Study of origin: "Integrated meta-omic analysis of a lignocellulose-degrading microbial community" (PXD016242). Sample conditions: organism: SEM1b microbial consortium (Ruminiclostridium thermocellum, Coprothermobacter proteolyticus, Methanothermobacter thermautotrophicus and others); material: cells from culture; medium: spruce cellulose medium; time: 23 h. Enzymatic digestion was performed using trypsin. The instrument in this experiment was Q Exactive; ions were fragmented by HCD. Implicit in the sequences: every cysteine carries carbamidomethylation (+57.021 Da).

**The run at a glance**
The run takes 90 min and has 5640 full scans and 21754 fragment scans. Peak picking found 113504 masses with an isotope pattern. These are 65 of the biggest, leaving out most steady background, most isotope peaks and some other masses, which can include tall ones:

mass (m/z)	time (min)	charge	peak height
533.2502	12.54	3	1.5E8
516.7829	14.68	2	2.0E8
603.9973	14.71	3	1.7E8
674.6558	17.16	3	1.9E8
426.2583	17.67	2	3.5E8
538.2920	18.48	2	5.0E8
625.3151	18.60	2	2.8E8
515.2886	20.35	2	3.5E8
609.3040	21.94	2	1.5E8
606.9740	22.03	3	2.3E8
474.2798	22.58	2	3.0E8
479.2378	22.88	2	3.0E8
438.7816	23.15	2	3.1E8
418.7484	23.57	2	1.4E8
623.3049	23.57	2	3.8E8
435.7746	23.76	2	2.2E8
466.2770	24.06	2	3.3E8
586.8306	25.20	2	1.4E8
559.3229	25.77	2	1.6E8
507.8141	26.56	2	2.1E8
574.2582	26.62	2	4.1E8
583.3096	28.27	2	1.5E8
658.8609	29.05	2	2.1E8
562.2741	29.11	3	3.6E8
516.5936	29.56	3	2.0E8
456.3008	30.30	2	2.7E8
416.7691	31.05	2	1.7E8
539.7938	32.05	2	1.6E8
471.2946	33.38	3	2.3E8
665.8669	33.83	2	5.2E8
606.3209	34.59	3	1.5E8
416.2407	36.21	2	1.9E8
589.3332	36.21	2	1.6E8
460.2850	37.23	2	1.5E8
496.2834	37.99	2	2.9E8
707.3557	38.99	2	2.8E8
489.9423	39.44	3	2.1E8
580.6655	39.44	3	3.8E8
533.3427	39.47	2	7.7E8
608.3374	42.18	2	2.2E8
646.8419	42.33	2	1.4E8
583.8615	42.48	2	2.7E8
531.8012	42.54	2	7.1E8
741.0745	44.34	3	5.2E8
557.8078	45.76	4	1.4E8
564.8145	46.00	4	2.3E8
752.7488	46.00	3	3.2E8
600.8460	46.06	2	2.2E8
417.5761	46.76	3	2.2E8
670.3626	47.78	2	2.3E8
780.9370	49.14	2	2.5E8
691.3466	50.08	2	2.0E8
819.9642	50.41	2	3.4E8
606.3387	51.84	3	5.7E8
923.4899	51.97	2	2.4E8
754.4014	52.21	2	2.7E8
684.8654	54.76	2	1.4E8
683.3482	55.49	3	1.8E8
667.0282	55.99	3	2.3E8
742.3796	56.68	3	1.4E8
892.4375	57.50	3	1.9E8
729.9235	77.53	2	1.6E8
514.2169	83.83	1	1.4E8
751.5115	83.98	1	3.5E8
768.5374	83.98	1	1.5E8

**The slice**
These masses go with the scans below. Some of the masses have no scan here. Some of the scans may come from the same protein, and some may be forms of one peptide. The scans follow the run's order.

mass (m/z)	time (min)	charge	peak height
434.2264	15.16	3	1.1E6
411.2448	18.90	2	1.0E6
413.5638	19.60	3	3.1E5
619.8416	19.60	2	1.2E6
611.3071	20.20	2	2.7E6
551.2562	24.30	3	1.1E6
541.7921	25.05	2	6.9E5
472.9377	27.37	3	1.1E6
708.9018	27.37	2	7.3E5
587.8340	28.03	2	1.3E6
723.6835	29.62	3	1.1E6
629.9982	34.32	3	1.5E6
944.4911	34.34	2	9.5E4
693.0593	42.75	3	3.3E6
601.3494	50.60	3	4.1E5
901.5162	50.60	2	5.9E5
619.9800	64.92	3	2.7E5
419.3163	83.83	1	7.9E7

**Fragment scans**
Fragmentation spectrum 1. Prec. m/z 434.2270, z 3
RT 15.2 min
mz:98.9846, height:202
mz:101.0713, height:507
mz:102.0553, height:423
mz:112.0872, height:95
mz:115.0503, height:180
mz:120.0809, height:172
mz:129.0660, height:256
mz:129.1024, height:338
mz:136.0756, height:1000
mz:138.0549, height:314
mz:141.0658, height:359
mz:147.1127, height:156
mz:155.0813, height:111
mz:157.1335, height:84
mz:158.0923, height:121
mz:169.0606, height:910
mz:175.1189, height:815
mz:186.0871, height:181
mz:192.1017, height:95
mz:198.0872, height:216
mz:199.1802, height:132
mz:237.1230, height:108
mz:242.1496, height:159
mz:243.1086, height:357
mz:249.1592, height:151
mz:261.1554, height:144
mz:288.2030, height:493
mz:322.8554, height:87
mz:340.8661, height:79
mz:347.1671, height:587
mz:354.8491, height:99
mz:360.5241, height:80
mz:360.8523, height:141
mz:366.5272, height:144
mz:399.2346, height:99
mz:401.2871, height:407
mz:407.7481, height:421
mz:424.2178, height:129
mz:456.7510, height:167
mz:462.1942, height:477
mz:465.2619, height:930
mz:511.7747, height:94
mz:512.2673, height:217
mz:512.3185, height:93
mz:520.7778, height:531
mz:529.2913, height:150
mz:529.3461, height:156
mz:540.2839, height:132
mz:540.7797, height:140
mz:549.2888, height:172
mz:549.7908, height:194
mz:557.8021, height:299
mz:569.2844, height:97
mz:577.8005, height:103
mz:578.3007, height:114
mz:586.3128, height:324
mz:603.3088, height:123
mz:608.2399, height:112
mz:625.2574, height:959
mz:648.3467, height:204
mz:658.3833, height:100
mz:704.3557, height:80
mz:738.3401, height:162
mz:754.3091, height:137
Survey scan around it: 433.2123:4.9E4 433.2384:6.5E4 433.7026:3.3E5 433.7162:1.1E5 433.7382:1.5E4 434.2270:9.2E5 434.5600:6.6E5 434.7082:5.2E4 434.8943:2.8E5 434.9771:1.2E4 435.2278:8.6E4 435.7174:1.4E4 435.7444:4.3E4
Explained peaks: 175.12 (y1), 288.20 (y2), 401.29 (y3), 529.35 (y4), 658.38 (y5), 407.75 (y6^2), 465.26 (y7^2), 529.29 (y8^2), 557.80 (y9^2), 586.31 (y10^2), 158.09 (y1-NH3), 512.32 (y4-NH3), 399.23 (y6-NH3^2), 456.75 (y7-NH3^2), 520.78 (y8-NH3^2), 549.29 (y9-NH3^2), 577.80 (y10-NH3^2), 169.06 (b2-H2O), 754.31 (b7-H2O), 102.06 (a1), 115.05 (GG internal), 186.09 (GQ internal), 242.15 (QL internal), 243.11 (GGQ internal), 101.07 (imm(Q)), 112.09 (imm(R-NH3)), 549.79 (y9-NH3^2 isotope), 578.30 (y10-NH3^2 isotope)
Sequences that fit: {"EGGQDREQLLR": 0.99}

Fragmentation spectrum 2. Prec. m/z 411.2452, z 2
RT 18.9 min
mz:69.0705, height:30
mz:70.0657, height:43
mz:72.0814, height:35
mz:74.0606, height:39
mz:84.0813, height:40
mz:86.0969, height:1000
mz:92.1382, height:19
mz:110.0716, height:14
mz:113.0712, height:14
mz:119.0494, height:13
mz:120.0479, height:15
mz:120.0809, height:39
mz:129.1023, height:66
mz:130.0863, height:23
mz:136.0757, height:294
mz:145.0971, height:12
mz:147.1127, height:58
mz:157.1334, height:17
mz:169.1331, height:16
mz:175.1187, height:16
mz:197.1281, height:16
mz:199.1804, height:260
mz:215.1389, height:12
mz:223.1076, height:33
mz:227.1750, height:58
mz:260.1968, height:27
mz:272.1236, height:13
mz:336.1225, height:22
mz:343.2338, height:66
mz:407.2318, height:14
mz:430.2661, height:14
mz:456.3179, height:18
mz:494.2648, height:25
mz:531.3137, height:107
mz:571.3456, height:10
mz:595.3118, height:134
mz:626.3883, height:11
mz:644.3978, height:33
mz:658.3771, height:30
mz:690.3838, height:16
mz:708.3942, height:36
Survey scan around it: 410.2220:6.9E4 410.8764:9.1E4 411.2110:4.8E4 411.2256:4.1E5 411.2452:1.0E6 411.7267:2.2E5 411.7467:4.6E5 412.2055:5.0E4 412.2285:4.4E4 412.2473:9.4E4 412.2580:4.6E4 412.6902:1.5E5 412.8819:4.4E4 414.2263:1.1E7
Explained peaks: 147.11 (y1), 260.20 (y2), 407.23 (y3), 494.26 (y4), 595.31 (y5), 708.39 (y6), 227.18 (b2), 129.10 (y1-H2O), 130.09 (y1-NH3), 430.27 (y4-CH4SO), 531.31 (y5-CH4SO), 644.40 (y6-CH4SO), 690.38 (y6-H2O), 199.18 (a2), 197.13 (LT-H2O internal), 215.14 (LT internal), 336.12 (TSM[+15.9949] internal), 74.06 (imm(T)), 84.08 (imm(K-NH3)), 86.10 (imm(L/I))
Sequences that fit: {"ILTSM[+15.9949]LK": 0.99}
Apparently also in the isolation window: YSDLPVK/2 at m/z 411.22, with 343.23 (y3), 456.32 (y4), 571.35 (y5), 658.38 (y6)

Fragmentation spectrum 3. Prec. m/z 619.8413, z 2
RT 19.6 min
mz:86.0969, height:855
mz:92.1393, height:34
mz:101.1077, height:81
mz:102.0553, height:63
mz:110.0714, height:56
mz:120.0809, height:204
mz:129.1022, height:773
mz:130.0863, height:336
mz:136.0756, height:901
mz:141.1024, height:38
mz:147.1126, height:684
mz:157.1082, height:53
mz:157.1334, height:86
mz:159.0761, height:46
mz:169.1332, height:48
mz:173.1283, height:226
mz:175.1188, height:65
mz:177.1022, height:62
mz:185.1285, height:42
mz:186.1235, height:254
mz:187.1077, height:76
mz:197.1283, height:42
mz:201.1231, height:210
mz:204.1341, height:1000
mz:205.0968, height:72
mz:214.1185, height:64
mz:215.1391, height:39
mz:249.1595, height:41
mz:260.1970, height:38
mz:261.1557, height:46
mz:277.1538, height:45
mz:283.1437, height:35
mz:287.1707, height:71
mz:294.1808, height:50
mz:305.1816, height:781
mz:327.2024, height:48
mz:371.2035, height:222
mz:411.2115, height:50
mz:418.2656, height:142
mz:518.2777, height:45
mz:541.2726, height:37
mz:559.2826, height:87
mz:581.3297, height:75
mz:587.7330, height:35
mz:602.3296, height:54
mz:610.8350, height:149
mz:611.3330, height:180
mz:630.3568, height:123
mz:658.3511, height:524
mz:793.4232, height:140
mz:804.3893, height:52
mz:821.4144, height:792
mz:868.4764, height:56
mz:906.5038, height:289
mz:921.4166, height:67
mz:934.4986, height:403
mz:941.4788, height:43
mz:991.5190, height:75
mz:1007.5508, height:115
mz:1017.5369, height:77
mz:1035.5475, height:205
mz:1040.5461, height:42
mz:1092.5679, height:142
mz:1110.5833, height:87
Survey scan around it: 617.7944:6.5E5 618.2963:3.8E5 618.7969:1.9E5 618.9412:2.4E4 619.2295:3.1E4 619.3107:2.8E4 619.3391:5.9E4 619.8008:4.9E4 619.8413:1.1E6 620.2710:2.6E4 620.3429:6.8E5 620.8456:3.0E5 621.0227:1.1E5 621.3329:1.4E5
Explained peaks: 147.11 (y1), 204.13 (y2), 305.18 (y3), 418.27 (y4), 581.33 (y5), 868.48 (y8), 371.20 (b3), 559.28 (b5), 658.35 (b6), 821.41 (b7), 411.21 (b7^2), 934.50 (b8), 1035.55 (b9), 518.28 (b9^2), 1092.57 (b10), 129.10 (y1-H2O), 130.09 (y1-NH3), 186.12 (y2-H2O), 187.11 (y2-NH3), 287.17 (y3-H2O), 541.27 (b5-H2O), 804.39 (b7-NH3), 1017.54 (b9-H2O), 630.36 (a6), 793.42 (a7), 906.50 (a8), 1007.55 (a9), 610.84 (prec-H2O^2), 611.33 (prec-NH3^2), 159.08 (TG internal), 197.13 (LT-H2O internal), 215.14 (LT internal), 249.16 (YL-CO internal), 277.15 (YL internal), 86.10 (imm(L/I)), 101.11 (imm(K)), 136.08 (imm(Y))
Sequences that fit: {"RVDTSVYLTGK": 0.99}

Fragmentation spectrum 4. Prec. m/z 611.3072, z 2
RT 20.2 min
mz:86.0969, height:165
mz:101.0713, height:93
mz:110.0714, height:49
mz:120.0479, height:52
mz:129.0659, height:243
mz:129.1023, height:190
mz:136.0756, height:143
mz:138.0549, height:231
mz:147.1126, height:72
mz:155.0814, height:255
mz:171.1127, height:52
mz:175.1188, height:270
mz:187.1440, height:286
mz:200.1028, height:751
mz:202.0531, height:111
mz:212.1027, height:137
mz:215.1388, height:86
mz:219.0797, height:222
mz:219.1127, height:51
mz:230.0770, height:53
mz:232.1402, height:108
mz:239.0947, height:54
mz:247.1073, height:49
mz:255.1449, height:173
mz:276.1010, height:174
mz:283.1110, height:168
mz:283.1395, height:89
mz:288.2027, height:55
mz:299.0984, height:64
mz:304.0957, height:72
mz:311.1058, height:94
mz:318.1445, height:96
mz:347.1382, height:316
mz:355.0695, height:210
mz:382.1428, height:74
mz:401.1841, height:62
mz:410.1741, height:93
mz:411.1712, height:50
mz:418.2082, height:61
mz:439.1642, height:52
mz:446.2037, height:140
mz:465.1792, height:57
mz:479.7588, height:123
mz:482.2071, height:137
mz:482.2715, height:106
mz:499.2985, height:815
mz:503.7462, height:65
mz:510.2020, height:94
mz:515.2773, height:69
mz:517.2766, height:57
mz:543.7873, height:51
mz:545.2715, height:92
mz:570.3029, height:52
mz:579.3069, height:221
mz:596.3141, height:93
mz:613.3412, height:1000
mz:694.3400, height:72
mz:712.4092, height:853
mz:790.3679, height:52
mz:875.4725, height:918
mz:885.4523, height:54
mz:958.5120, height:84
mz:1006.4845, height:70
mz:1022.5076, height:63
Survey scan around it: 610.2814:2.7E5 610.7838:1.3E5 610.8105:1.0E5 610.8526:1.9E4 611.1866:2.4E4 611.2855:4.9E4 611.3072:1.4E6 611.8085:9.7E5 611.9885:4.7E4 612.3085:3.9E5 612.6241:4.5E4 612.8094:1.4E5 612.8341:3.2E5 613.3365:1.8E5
Explained peaks: 175.12 (y1), 288.20 (y2), 499.30 (y4), 613.34 (y5), 712.41 (y6), 875.47 (y7), 1022.51 (y8), 129.07 (b2), 200.10 (b3), 347.14 (b4), 510.20 (b5), 482.27 (y4-NH3), 596.31 (y5-NH3), 958.51 (y8-CH4SO), 283.14 (b4-CH4SO), 446.20 (b5-CH4SO), 545.27 (b6-CH4SO), 101.07 (a2), 482.21 (a5), 579.31 (prec-CH4SO^2), 212.10 (NP internal), 219.08 (AM[+15.9949] internal), 276.10 (GAM[+15.9949] internal), 283.11 (M[+15.9949]Y-CO internal), 311.11 (M[+15.9949]Y internal), 382.14 (AM[+15.9949]Y internal), 410.17 (M[+15.9949]YV internal), 439.16 (GAM[+15.9949]Y internal), 86.10 (imm(L/I)), 136.08 (imm(Y))
Sequences that fit: {"AGAM[+15.9949]YVNPNLR": 0.99}

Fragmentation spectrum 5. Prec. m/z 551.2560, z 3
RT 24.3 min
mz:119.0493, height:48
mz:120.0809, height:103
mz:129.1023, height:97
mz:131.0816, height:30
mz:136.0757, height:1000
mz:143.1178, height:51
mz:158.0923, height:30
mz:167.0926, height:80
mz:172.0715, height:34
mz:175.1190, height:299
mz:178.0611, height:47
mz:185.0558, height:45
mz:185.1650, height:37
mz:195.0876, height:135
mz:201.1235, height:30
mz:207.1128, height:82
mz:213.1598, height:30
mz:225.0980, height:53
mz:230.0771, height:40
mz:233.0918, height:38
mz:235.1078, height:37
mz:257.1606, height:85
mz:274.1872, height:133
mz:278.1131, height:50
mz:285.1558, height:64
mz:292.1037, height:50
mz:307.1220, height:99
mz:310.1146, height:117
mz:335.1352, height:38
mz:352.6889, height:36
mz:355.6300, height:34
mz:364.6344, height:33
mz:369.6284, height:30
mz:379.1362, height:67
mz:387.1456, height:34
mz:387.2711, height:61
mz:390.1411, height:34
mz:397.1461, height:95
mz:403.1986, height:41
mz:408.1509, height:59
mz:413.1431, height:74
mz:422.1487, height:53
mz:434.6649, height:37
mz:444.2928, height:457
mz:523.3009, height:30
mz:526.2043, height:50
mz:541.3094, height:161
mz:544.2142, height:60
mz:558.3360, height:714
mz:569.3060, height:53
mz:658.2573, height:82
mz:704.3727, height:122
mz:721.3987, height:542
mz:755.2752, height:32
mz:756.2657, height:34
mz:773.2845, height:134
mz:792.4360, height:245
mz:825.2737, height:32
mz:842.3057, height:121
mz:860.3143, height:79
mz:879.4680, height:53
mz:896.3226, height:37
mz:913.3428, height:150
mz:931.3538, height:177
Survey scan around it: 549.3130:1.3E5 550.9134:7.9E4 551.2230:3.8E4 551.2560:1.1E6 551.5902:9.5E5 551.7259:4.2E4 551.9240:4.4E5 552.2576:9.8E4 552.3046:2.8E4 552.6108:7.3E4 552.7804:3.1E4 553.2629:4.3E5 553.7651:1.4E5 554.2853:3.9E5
Explained peaks: 175.12 (y1), 274.19 (y2), 387.27 (y3), 444.29 (y4), 558.34 (y5), 721.40 (y6), 792.44 (y7), 879.47 (y8), 310.11 (b3), 397.15 (b4), 544.21 (b5), 658.26 (b6), 773.28 (b7), 387.15 (b7^2), 860.31 (b8), 931.35 (b9), 158.09 (y1-NH3), 257.16 (y2-NH3), 541.31 (y5-NH3), 704.37 (y6-NH3), 352.69 (y6-NH3^2), 292.10 (b3-H2O), 379.14 (b4-H2O), 526.20 (b5-H2O), 755.28 (b7-H2O), 842.31 (b8-H2O), 422.15 (b8-NH3^2), 913.34 (b9-H2O), 172.07 (NG internal), 185.17 (LV-CO internal), 207.11 (SF-CO internal), 213.16 (LV internal), 225.10 (HS internal), 230.08 (ND internal), 235.11 (SF internal), 278.11 (YN internal), 285.16 (NGL internal), 335.14 (YNG internal), 120.08 (imm(F)), 136.08 (imm(Y))
Sequences that fit: {"GDHSFNDSAYNGLVR": 0.98}

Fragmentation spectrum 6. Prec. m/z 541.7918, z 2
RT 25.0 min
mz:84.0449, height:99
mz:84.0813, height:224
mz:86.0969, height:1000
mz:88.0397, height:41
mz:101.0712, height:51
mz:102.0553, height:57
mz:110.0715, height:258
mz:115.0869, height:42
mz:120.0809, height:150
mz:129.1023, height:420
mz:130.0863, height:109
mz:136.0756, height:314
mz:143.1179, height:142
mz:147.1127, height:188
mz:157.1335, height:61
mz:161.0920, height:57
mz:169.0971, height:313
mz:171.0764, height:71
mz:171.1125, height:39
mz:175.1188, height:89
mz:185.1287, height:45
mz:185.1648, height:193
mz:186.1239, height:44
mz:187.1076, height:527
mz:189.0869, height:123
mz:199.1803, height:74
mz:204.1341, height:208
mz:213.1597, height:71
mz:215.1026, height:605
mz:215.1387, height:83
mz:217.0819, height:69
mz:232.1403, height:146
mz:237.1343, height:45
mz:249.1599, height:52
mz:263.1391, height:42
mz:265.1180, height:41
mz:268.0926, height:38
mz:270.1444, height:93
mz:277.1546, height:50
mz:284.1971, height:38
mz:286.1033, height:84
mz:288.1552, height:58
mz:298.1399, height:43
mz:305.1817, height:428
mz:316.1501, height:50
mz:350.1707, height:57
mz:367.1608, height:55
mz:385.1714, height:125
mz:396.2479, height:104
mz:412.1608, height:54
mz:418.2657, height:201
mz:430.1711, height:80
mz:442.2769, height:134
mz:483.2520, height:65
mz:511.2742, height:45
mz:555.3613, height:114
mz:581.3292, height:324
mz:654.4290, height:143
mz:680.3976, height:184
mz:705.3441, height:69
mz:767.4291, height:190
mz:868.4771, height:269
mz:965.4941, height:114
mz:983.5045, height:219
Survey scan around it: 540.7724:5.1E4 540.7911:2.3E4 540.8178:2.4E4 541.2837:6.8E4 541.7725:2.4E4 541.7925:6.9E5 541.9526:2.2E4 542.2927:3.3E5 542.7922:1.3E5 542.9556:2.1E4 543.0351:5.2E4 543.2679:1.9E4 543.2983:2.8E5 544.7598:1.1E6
Compared with scan 3, this peptide measures about 156.10 Da lighter. Shared peaks include that scan's y1, y2, y3, y4, y5 and y8. Moved by the same mass: that scan's b3 to 215.10 (b2 here).
Explained peaks: 147.11 (y1), 204.13 (y2), 305.18 (y3), 418.27 (y4), 581.33 (y5), 680.40 (y6), 767.43 (y7), 868.48 (y8), 983.50 (y9), 215.10 (b2), 316.15 (b3), 129.10 (y1-H2O), 130.09 (y1-NH3), 186.12 (y2-H2O), 965.49 (y9-H2O), 483.25 (y9-H2O^2), 298.14 (b3-H2O), 385.17 (b4-H2O), 187.11 (a2), 288.16 (a3), 161.09 (TS-CO internal), 171.08 (TS-H2O internal), 189.09 (TS internal), 215.14 (LT internal), 217.08 (DT internal), 249.16 (YL-CO internal), 263.14 (VY internal), 277.15 (YL internal), 350.17 (SVY internal), 84.08 (imm(K-NH3)), 86.10 (imm(L/I)), 88.04 (imm(D)), 136.08 (imm(Y))
Sequences that fit: {"VDTSVYLTGK": 0.99}

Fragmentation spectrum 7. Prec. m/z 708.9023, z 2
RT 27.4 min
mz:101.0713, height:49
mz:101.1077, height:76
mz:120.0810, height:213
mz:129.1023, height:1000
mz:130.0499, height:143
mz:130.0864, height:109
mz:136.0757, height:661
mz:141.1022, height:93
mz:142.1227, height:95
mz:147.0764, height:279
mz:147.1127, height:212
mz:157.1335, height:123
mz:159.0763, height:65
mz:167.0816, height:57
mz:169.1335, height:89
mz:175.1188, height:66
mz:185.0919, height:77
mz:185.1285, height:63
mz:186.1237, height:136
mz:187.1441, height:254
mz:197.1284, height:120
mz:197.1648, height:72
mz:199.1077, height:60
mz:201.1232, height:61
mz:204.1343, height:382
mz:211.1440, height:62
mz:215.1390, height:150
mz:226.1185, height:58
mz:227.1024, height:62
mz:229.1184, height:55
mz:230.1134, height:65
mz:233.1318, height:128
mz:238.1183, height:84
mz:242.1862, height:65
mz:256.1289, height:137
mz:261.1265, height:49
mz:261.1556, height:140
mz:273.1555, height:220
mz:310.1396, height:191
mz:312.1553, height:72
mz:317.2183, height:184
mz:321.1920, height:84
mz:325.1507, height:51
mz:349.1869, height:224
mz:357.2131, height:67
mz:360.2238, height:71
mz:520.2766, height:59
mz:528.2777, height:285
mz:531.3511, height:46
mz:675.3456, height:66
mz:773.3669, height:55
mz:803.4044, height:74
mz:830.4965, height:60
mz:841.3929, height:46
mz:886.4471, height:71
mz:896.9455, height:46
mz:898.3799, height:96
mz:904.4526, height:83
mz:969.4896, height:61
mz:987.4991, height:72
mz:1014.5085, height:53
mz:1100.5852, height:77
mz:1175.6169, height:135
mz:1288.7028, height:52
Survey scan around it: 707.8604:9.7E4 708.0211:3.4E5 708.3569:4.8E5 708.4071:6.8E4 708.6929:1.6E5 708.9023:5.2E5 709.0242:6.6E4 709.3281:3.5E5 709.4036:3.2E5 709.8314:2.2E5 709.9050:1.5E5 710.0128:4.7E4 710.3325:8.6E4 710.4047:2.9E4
Explained peaks: 147.11 (y1), 204.13 (y2), 317.22 (y3), 531.35 (y5), 830.50 (y8), 1175.62 (y11), 1288.70 (y12), 242.19 (b2), 357.21 (b3), 773.37 (b7), 886.45 (b8), 987.50 (b9), 1100.59 (b10), 129.10 (y1-H2O), 130.09 (y1-NH3), 186.12 (y2-H2O), 969.49 (b9-H2O), 101.11 (a1)
Sequences that fit: {"KIDTEGEITIIGK": 0.99}

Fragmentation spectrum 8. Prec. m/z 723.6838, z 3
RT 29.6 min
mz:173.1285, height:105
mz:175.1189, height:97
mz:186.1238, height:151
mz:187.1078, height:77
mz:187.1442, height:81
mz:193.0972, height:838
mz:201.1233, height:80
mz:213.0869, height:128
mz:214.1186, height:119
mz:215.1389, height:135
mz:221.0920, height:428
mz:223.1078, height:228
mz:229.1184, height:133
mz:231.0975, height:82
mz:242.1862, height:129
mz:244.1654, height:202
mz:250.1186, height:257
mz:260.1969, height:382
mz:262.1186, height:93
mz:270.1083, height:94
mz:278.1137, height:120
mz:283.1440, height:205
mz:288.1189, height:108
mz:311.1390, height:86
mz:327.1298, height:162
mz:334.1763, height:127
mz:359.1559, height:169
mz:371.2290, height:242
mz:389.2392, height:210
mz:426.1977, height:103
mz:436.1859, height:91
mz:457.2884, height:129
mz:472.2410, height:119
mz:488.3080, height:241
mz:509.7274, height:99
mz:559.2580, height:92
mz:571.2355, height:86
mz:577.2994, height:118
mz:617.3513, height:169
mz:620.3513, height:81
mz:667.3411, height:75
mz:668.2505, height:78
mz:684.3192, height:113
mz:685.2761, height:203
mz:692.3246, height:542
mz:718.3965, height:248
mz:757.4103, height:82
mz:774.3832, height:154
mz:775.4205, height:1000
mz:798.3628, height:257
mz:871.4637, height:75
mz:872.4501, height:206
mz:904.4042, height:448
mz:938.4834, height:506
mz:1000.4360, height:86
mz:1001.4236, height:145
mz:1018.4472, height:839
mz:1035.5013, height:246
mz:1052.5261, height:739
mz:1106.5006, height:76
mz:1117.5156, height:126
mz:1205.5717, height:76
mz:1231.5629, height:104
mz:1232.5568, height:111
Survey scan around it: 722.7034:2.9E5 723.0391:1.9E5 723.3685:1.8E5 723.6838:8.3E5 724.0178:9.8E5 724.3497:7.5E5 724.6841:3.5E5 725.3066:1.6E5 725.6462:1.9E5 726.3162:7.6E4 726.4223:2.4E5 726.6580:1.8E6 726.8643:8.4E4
Explained peaks: 260.20 (y2), 389.24 (y3), 488.31 (y4), 617.35 (y5), 718.40 (y6), 775.42 (y7), 938.48 (y8), 1052.53 (y9), 221.09 (b2), 334.18 (b3), 577.30 (b5), 692.32 (b6), 904.40 (b8), 1018.45 (b9), 509.73 (b9^2), 1117.52 (b10), 559.26 (b10^2), 1231.56 (b11), 242.19 (y2-H2O), 371.23 (y3-H2O), 757.41 (y7-H2O), 1035.50 (y9-NH3), 1000.44 (b9-H2O), 1001.42 (b9-NH3), 193.10 (a2), 186.12 (NV-CO internal), 201.12 (EV-CO internal), 213.09 (DP internal), 214.12 (NV internal), 229.12 (EV internal), 231.10 (TE internal), 250.12 (NY-CO internal), 270.11 (GTE-H2O internal), 278.11 (NY internal), 288.12 (GTE internal), 327.13 (PDN internal), 359.16 (KDD internal), 426.20 (PDNV internal), 436.19 (NYGT internal), 472.24 (IKDD internal), 1232.56 (b11 isotope)
Sequences that fit: {"GYIKDDPDNVNYGTEVELK": 0.99}

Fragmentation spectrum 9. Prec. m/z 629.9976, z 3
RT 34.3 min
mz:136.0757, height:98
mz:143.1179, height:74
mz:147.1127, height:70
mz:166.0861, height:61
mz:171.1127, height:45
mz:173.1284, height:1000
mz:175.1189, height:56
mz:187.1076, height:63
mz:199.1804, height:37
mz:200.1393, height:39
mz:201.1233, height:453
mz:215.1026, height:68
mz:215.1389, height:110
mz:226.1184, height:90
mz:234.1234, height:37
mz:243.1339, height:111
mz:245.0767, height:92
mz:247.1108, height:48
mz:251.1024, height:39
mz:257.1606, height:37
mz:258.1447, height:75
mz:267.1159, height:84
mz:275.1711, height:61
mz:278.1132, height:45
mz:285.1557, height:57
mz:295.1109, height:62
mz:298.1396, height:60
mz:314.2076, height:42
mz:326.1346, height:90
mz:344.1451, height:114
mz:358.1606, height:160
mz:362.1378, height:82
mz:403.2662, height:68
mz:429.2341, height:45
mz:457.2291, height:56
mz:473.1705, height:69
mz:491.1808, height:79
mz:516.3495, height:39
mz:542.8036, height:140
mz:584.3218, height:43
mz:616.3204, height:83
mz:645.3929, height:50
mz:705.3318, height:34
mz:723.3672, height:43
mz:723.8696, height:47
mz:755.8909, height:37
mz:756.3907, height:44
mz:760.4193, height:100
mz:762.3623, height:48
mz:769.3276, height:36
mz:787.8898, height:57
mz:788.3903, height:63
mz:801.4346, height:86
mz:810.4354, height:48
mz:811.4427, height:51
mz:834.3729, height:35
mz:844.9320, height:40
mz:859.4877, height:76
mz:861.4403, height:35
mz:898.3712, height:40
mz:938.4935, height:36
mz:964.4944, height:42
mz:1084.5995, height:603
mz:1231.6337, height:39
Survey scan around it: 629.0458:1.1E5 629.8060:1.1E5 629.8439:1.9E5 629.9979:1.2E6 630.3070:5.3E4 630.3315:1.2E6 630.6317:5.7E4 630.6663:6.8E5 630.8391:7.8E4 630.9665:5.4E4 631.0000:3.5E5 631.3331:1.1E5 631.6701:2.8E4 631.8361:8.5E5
Explained peaks: 147.11 (y1), 275.17 (y2), 403.27 (y3), 516.35 (y4), 645.39 (y5), 760.42 (y6), 859.49 (y7), 1084.60 (y9), 542.80 (y9^2), 1231.63 (y10), 616.32 (y10^2), 723.37 (y12^2), 787.89 (y13^2), 201.12 (b2), 314.21 (b3), 257.16 (y2-H2O), 258.14 (y2-NH3), 584.32 (y10-CH4SO^2), 755.89 (y13-CH4SO^2), 173.13 (a2), 187.11 (DV-CO internal), 215.10 (DV internal), 215.14 (IE-CO internal), 226.12 (PQ internal), 243.13 (IE internal), 245.08 (ED internal), 247.11 (VM[+15.9949] internal), 326.13 (EDV-H2O internal), 344.15 (EDV internal), 358.16 (IED internal), 362.14 (DVM[+15.9949] internal), 457.23 (IEDV internal), 491.18 (EDVM[+15.9949] internal), 723.87 (y12^2 isotope), 756.39 (y13-CH4SO^2 isotope), 788.39 (y13^2 isotope)
Sequences that fit: {"SLIEDVM[+15.9949]PQVDELKQK": 0.99}

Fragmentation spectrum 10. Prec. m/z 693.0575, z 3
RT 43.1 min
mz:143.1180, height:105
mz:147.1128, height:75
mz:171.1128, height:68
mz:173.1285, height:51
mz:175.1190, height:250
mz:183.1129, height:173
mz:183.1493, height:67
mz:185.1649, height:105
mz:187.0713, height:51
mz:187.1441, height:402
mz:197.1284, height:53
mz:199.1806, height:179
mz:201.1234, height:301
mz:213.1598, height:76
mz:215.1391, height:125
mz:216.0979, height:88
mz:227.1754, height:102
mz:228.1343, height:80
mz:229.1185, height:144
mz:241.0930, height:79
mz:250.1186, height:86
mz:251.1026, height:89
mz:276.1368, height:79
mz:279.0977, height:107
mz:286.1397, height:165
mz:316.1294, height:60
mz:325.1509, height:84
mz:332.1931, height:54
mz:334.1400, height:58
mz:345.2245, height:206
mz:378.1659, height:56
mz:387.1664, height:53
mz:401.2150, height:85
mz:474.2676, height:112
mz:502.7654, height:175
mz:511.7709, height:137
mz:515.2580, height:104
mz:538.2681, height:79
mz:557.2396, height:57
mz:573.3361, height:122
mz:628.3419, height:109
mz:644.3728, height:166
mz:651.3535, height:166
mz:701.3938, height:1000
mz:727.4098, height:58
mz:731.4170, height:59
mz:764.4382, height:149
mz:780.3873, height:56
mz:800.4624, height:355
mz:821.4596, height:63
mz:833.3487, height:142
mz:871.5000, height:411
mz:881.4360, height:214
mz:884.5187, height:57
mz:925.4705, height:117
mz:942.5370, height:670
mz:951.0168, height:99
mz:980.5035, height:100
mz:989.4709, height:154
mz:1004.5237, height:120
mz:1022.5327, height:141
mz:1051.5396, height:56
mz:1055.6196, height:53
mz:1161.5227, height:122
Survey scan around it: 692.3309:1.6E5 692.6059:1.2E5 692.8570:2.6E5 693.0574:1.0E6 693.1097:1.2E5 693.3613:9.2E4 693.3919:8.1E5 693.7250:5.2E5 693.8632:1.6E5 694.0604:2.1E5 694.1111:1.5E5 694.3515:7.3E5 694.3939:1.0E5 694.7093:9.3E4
Explained peaks: 175.12 (y1), 345.22 (y3), 474.27 (y4), 573.34 (y5), 644.37 (y6), 701.39 (y7), 800.46 (y8), 871.50 (y9), 942.54 (y10), 1055.62 (y11), 276.14 (b2), 538.27 (b4), 651.35 (b5), 764.44 (b6), 821.46 (b7), 1022.53 (b9), 511.77 (b9^2), 1004.52 (b9-H2O), 502.77 (b9-H2O^2), 143.12 (IG-CO internal), 171.11 (IG internal), 173.13 (SI-CO internal), 183.11 (SI-H2O internal), 185.16 (VI-CO internal), 187.07 (EG internal), 199.18 (II-CO internal), 201.12 (SI internal), 213.16 (VI internal), 227.18 (II internal), 228.13 (AVG internal), 229.12 (VE internal), 286.14 (VEG internal)
Sequences that fit: {"M[+15.9949]KYVIIGNSIAAVGAVEGIR": 0.99}

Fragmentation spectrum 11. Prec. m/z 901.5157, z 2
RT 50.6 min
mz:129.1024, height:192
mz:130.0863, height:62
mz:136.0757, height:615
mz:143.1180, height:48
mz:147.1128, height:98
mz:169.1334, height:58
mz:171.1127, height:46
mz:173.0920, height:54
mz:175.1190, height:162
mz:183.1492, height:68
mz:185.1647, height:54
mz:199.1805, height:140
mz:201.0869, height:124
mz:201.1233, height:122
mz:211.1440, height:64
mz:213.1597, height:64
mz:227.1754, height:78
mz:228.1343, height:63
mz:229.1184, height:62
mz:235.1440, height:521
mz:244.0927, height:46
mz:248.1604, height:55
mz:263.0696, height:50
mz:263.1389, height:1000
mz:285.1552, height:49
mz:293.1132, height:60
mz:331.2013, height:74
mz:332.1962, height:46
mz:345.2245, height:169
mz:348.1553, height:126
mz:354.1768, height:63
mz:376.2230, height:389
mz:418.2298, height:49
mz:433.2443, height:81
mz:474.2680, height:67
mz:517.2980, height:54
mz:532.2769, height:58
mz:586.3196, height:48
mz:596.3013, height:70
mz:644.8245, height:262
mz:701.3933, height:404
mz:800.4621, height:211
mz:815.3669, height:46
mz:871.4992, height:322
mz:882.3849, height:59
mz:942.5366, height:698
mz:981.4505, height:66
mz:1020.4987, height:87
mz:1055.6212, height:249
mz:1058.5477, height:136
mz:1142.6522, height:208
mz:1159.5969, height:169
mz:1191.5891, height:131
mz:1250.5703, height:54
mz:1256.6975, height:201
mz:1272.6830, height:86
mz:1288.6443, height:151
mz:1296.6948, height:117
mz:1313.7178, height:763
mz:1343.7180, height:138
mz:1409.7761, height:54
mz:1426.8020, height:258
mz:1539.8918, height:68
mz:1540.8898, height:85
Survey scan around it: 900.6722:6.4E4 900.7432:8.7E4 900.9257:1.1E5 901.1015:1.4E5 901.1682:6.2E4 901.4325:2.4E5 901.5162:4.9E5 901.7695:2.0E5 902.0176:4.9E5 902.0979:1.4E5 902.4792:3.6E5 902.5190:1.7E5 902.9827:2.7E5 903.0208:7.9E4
Against scan 10, the neutral mass is about 275.13 Da lighter. Recurring here: that scan's y1, y3, y4, y7, y8, y9, y10 and y11. Shifted by that mass: that scan's b4 to 263.14 (b2 here), b5 to 376.22 (b3 here).
Explained peaks: 175.12 (y1), 345.22 (y3), 474.27 (y4), 701.39 (y7), 800.46 (y8), 871.50 (y9), 942.54 (y10), 1055.62 (y11), 1142.65 (y12), 1256.70 (y13), 1313.72 (y14), 1426.80 (y15), 1539.89 (y16), 263.14 (b2), 376.22 (b3), 1296.69 (y14-NH3), 1409.78 (y15-NH3), 235.14 (a2), 143.12 (IG-CO internal), 171.11 (IG internal), 185.16 (VI-CO internal), 199.18 (II-CO internal), 201.12 (SI internal), 213.16 (VI internal), 227.18 (II internal), 228.13 (AVG internal), 229.12 (VE internal), 285.16 (IGN internal), 136.08 (imm(Y)), 1540.89 (y16 isotope)
Sequences that fit: {"YVIIGNSIAAVGAVEGIR": 0.99}

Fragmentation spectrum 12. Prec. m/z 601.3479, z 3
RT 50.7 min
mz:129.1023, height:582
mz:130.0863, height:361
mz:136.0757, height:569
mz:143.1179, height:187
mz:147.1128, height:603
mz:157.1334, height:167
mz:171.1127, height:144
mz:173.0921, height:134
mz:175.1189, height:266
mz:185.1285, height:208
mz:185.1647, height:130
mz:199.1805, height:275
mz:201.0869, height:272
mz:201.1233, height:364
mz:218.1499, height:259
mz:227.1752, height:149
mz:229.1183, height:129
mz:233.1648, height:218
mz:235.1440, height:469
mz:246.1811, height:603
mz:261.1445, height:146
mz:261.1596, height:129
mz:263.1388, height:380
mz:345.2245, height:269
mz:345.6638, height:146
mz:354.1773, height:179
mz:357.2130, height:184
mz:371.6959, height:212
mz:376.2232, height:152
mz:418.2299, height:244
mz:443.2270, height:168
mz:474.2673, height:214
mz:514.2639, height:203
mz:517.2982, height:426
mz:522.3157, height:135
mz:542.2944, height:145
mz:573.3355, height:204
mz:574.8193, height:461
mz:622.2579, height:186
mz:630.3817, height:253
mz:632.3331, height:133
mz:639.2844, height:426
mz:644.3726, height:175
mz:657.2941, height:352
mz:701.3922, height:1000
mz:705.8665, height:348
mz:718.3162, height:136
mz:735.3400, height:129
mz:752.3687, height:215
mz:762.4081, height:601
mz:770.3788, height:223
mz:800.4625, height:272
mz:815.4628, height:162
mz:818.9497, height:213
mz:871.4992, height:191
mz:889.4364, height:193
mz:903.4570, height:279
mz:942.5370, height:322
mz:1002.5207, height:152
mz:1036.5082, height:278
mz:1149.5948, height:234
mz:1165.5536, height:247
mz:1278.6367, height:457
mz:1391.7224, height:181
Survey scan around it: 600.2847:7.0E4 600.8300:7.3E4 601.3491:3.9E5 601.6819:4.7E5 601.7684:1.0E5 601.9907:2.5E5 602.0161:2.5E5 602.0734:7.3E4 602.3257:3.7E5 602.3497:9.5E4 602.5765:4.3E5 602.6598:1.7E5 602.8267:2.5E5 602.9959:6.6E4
Same neutral mass as scan 11, in a different charge state and at about the same time. Recurring here: that scan's b3, y1, y3, y4, y7, y8, y9 and y10.
Explained peaks: 175.12 (y1), 345.22 (y3), 474.27 (y4), 573.34 (y5), 644.37 (y6), 701.39 (y7), 800.46 (y8), 871.50 (y9), 942.54 (y10), 263.14 (b2), 376.22 (b3), 235.14 (a2), 136.08 (imm(Y))
Sequences that fit: {"YVIIGNSIAAVGAVEGIR": 0.99}

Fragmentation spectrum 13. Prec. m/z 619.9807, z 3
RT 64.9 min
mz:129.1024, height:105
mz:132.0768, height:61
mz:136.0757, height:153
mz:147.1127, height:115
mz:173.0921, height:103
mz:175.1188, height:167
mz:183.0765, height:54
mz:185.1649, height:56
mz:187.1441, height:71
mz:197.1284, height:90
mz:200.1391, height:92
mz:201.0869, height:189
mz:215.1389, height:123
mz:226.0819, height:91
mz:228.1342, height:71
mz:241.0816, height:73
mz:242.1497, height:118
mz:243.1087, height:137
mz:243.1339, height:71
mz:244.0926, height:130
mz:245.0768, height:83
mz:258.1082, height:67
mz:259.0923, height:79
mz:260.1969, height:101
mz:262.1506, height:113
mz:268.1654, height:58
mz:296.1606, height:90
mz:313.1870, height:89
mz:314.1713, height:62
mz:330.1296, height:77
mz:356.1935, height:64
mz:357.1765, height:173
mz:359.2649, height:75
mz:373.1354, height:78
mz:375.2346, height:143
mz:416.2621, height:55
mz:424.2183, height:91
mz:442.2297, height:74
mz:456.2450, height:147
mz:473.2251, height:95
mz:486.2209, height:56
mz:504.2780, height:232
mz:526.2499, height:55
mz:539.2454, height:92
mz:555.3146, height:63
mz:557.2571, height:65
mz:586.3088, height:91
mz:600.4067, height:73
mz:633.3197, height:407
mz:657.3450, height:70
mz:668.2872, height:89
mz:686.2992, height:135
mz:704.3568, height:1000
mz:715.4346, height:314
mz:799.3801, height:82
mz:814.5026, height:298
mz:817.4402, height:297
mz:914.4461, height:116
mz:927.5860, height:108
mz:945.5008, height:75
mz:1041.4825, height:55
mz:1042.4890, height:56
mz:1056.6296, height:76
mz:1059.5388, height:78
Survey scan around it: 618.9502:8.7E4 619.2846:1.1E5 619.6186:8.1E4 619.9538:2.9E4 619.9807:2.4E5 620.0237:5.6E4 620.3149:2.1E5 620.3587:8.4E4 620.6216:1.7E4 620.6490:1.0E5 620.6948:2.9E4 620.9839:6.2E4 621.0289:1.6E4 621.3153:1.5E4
Explained peaks: 147.11 (y1), 201.09 (b2), 258.11 (b3), 129.10 (y1-H2O), 183.08 (b2-H2O), 241.08 (b3-NH3), 173.09 (a2), 136.08 (imm(Y))
Sequences that fit: {"Q[+0.9840]AGSILSQYIGTTGDAFK": 0.40, "LQDEVEAGNERIESLR": 0.30}

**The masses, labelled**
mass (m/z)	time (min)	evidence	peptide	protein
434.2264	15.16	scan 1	EGGQDREQLLR	Basic membrane protein family protein (B5Y8V0)
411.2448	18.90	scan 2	ILTSM[+15.9949]LK	Basic membrane protein family protein (B5Y8V0)
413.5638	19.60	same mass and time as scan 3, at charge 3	RVDTSVYLTGK	Basic membrane protein family protein (B5Y8V0)
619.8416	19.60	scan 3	RVDTSVYLTGK	Basic membrane protein family protein (B5Y8V0)
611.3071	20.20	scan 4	AGAM[+15.9949]YVNPNLR	Basic membrane protein family protein (B5Y8V0)
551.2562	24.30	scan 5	GDHSFNDSAYNGLVR	Basic membrane protein family protein (B5Y8V0)
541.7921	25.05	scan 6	VDTSVYLTGK	Basic membrane protein family protein (B5Y8V0)
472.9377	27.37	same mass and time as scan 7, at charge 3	KIDTEGEITIIGK	FAD-dependent pyridine nucleotide-disulfide oxidoreductase (A3DBW2)
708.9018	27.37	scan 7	KIDTEGEITIIGK	FAD-dependent pyridine nucleotide-disulfide oxidoreductase (A3DBW2)
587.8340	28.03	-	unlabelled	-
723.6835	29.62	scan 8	GYIKDDPDNVNYGTEVELK	Basic membrane protein family protein (B5Y8V0)
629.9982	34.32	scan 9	SLIEDVM[+15.9949]PQVDELKQK	Basic membrane protein family protein (B5Y8V0)
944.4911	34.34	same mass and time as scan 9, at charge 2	SLIEDVM[+15.9949]PQVDELKQK	Basic membrane protein family protein (B5Y8V0)
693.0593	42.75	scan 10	M[+15.9949]KYVIIGNSIAAVGAVEGIR	FAD-dependent pyridine nucleotide-disulfide oxidoreductase (A3DBW2)
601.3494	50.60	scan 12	YVIIGNSIAAVGAVEGIR	FAD-dependent pyridine nucleotide-disulfide oxidoreductase (A3DBW2)
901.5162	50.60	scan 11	YVIIGNSIAAVGAVEGIR	FAD-dependent pyridine nucleotide-disulfide oxidoreductase (A3DBW2)
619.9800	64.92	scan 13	Q[+0.9840]AGSILSQYIGTTGDAFK (only a guess)	Basic membrane protein family protein (B5Y8V0), if the peptide is right
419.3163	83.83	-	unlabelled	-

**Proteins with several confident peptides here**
- Scans 1, 2, 3, 4, 5, 6, 8 and 9: 8 peptides of Basic membrane protein family protein (COPRO5265_0859, B5Y8V0, Coprothermobacter proteolyticus). These scans cover residues 47-61, 68-86, 92-102, 198-208, 299-316 and 347-362 of its 383 residues. Scan 13 may belong here too.
- Scans 7, 10, 11 and 12: 3 peptides of FAD-dependent pyridine nucleotide-disulfide oxidoreductase (Cthe_0200, A3DBW2, Acetivibrio thermocellus). These scans cover residues 1-33 of its 411 residues.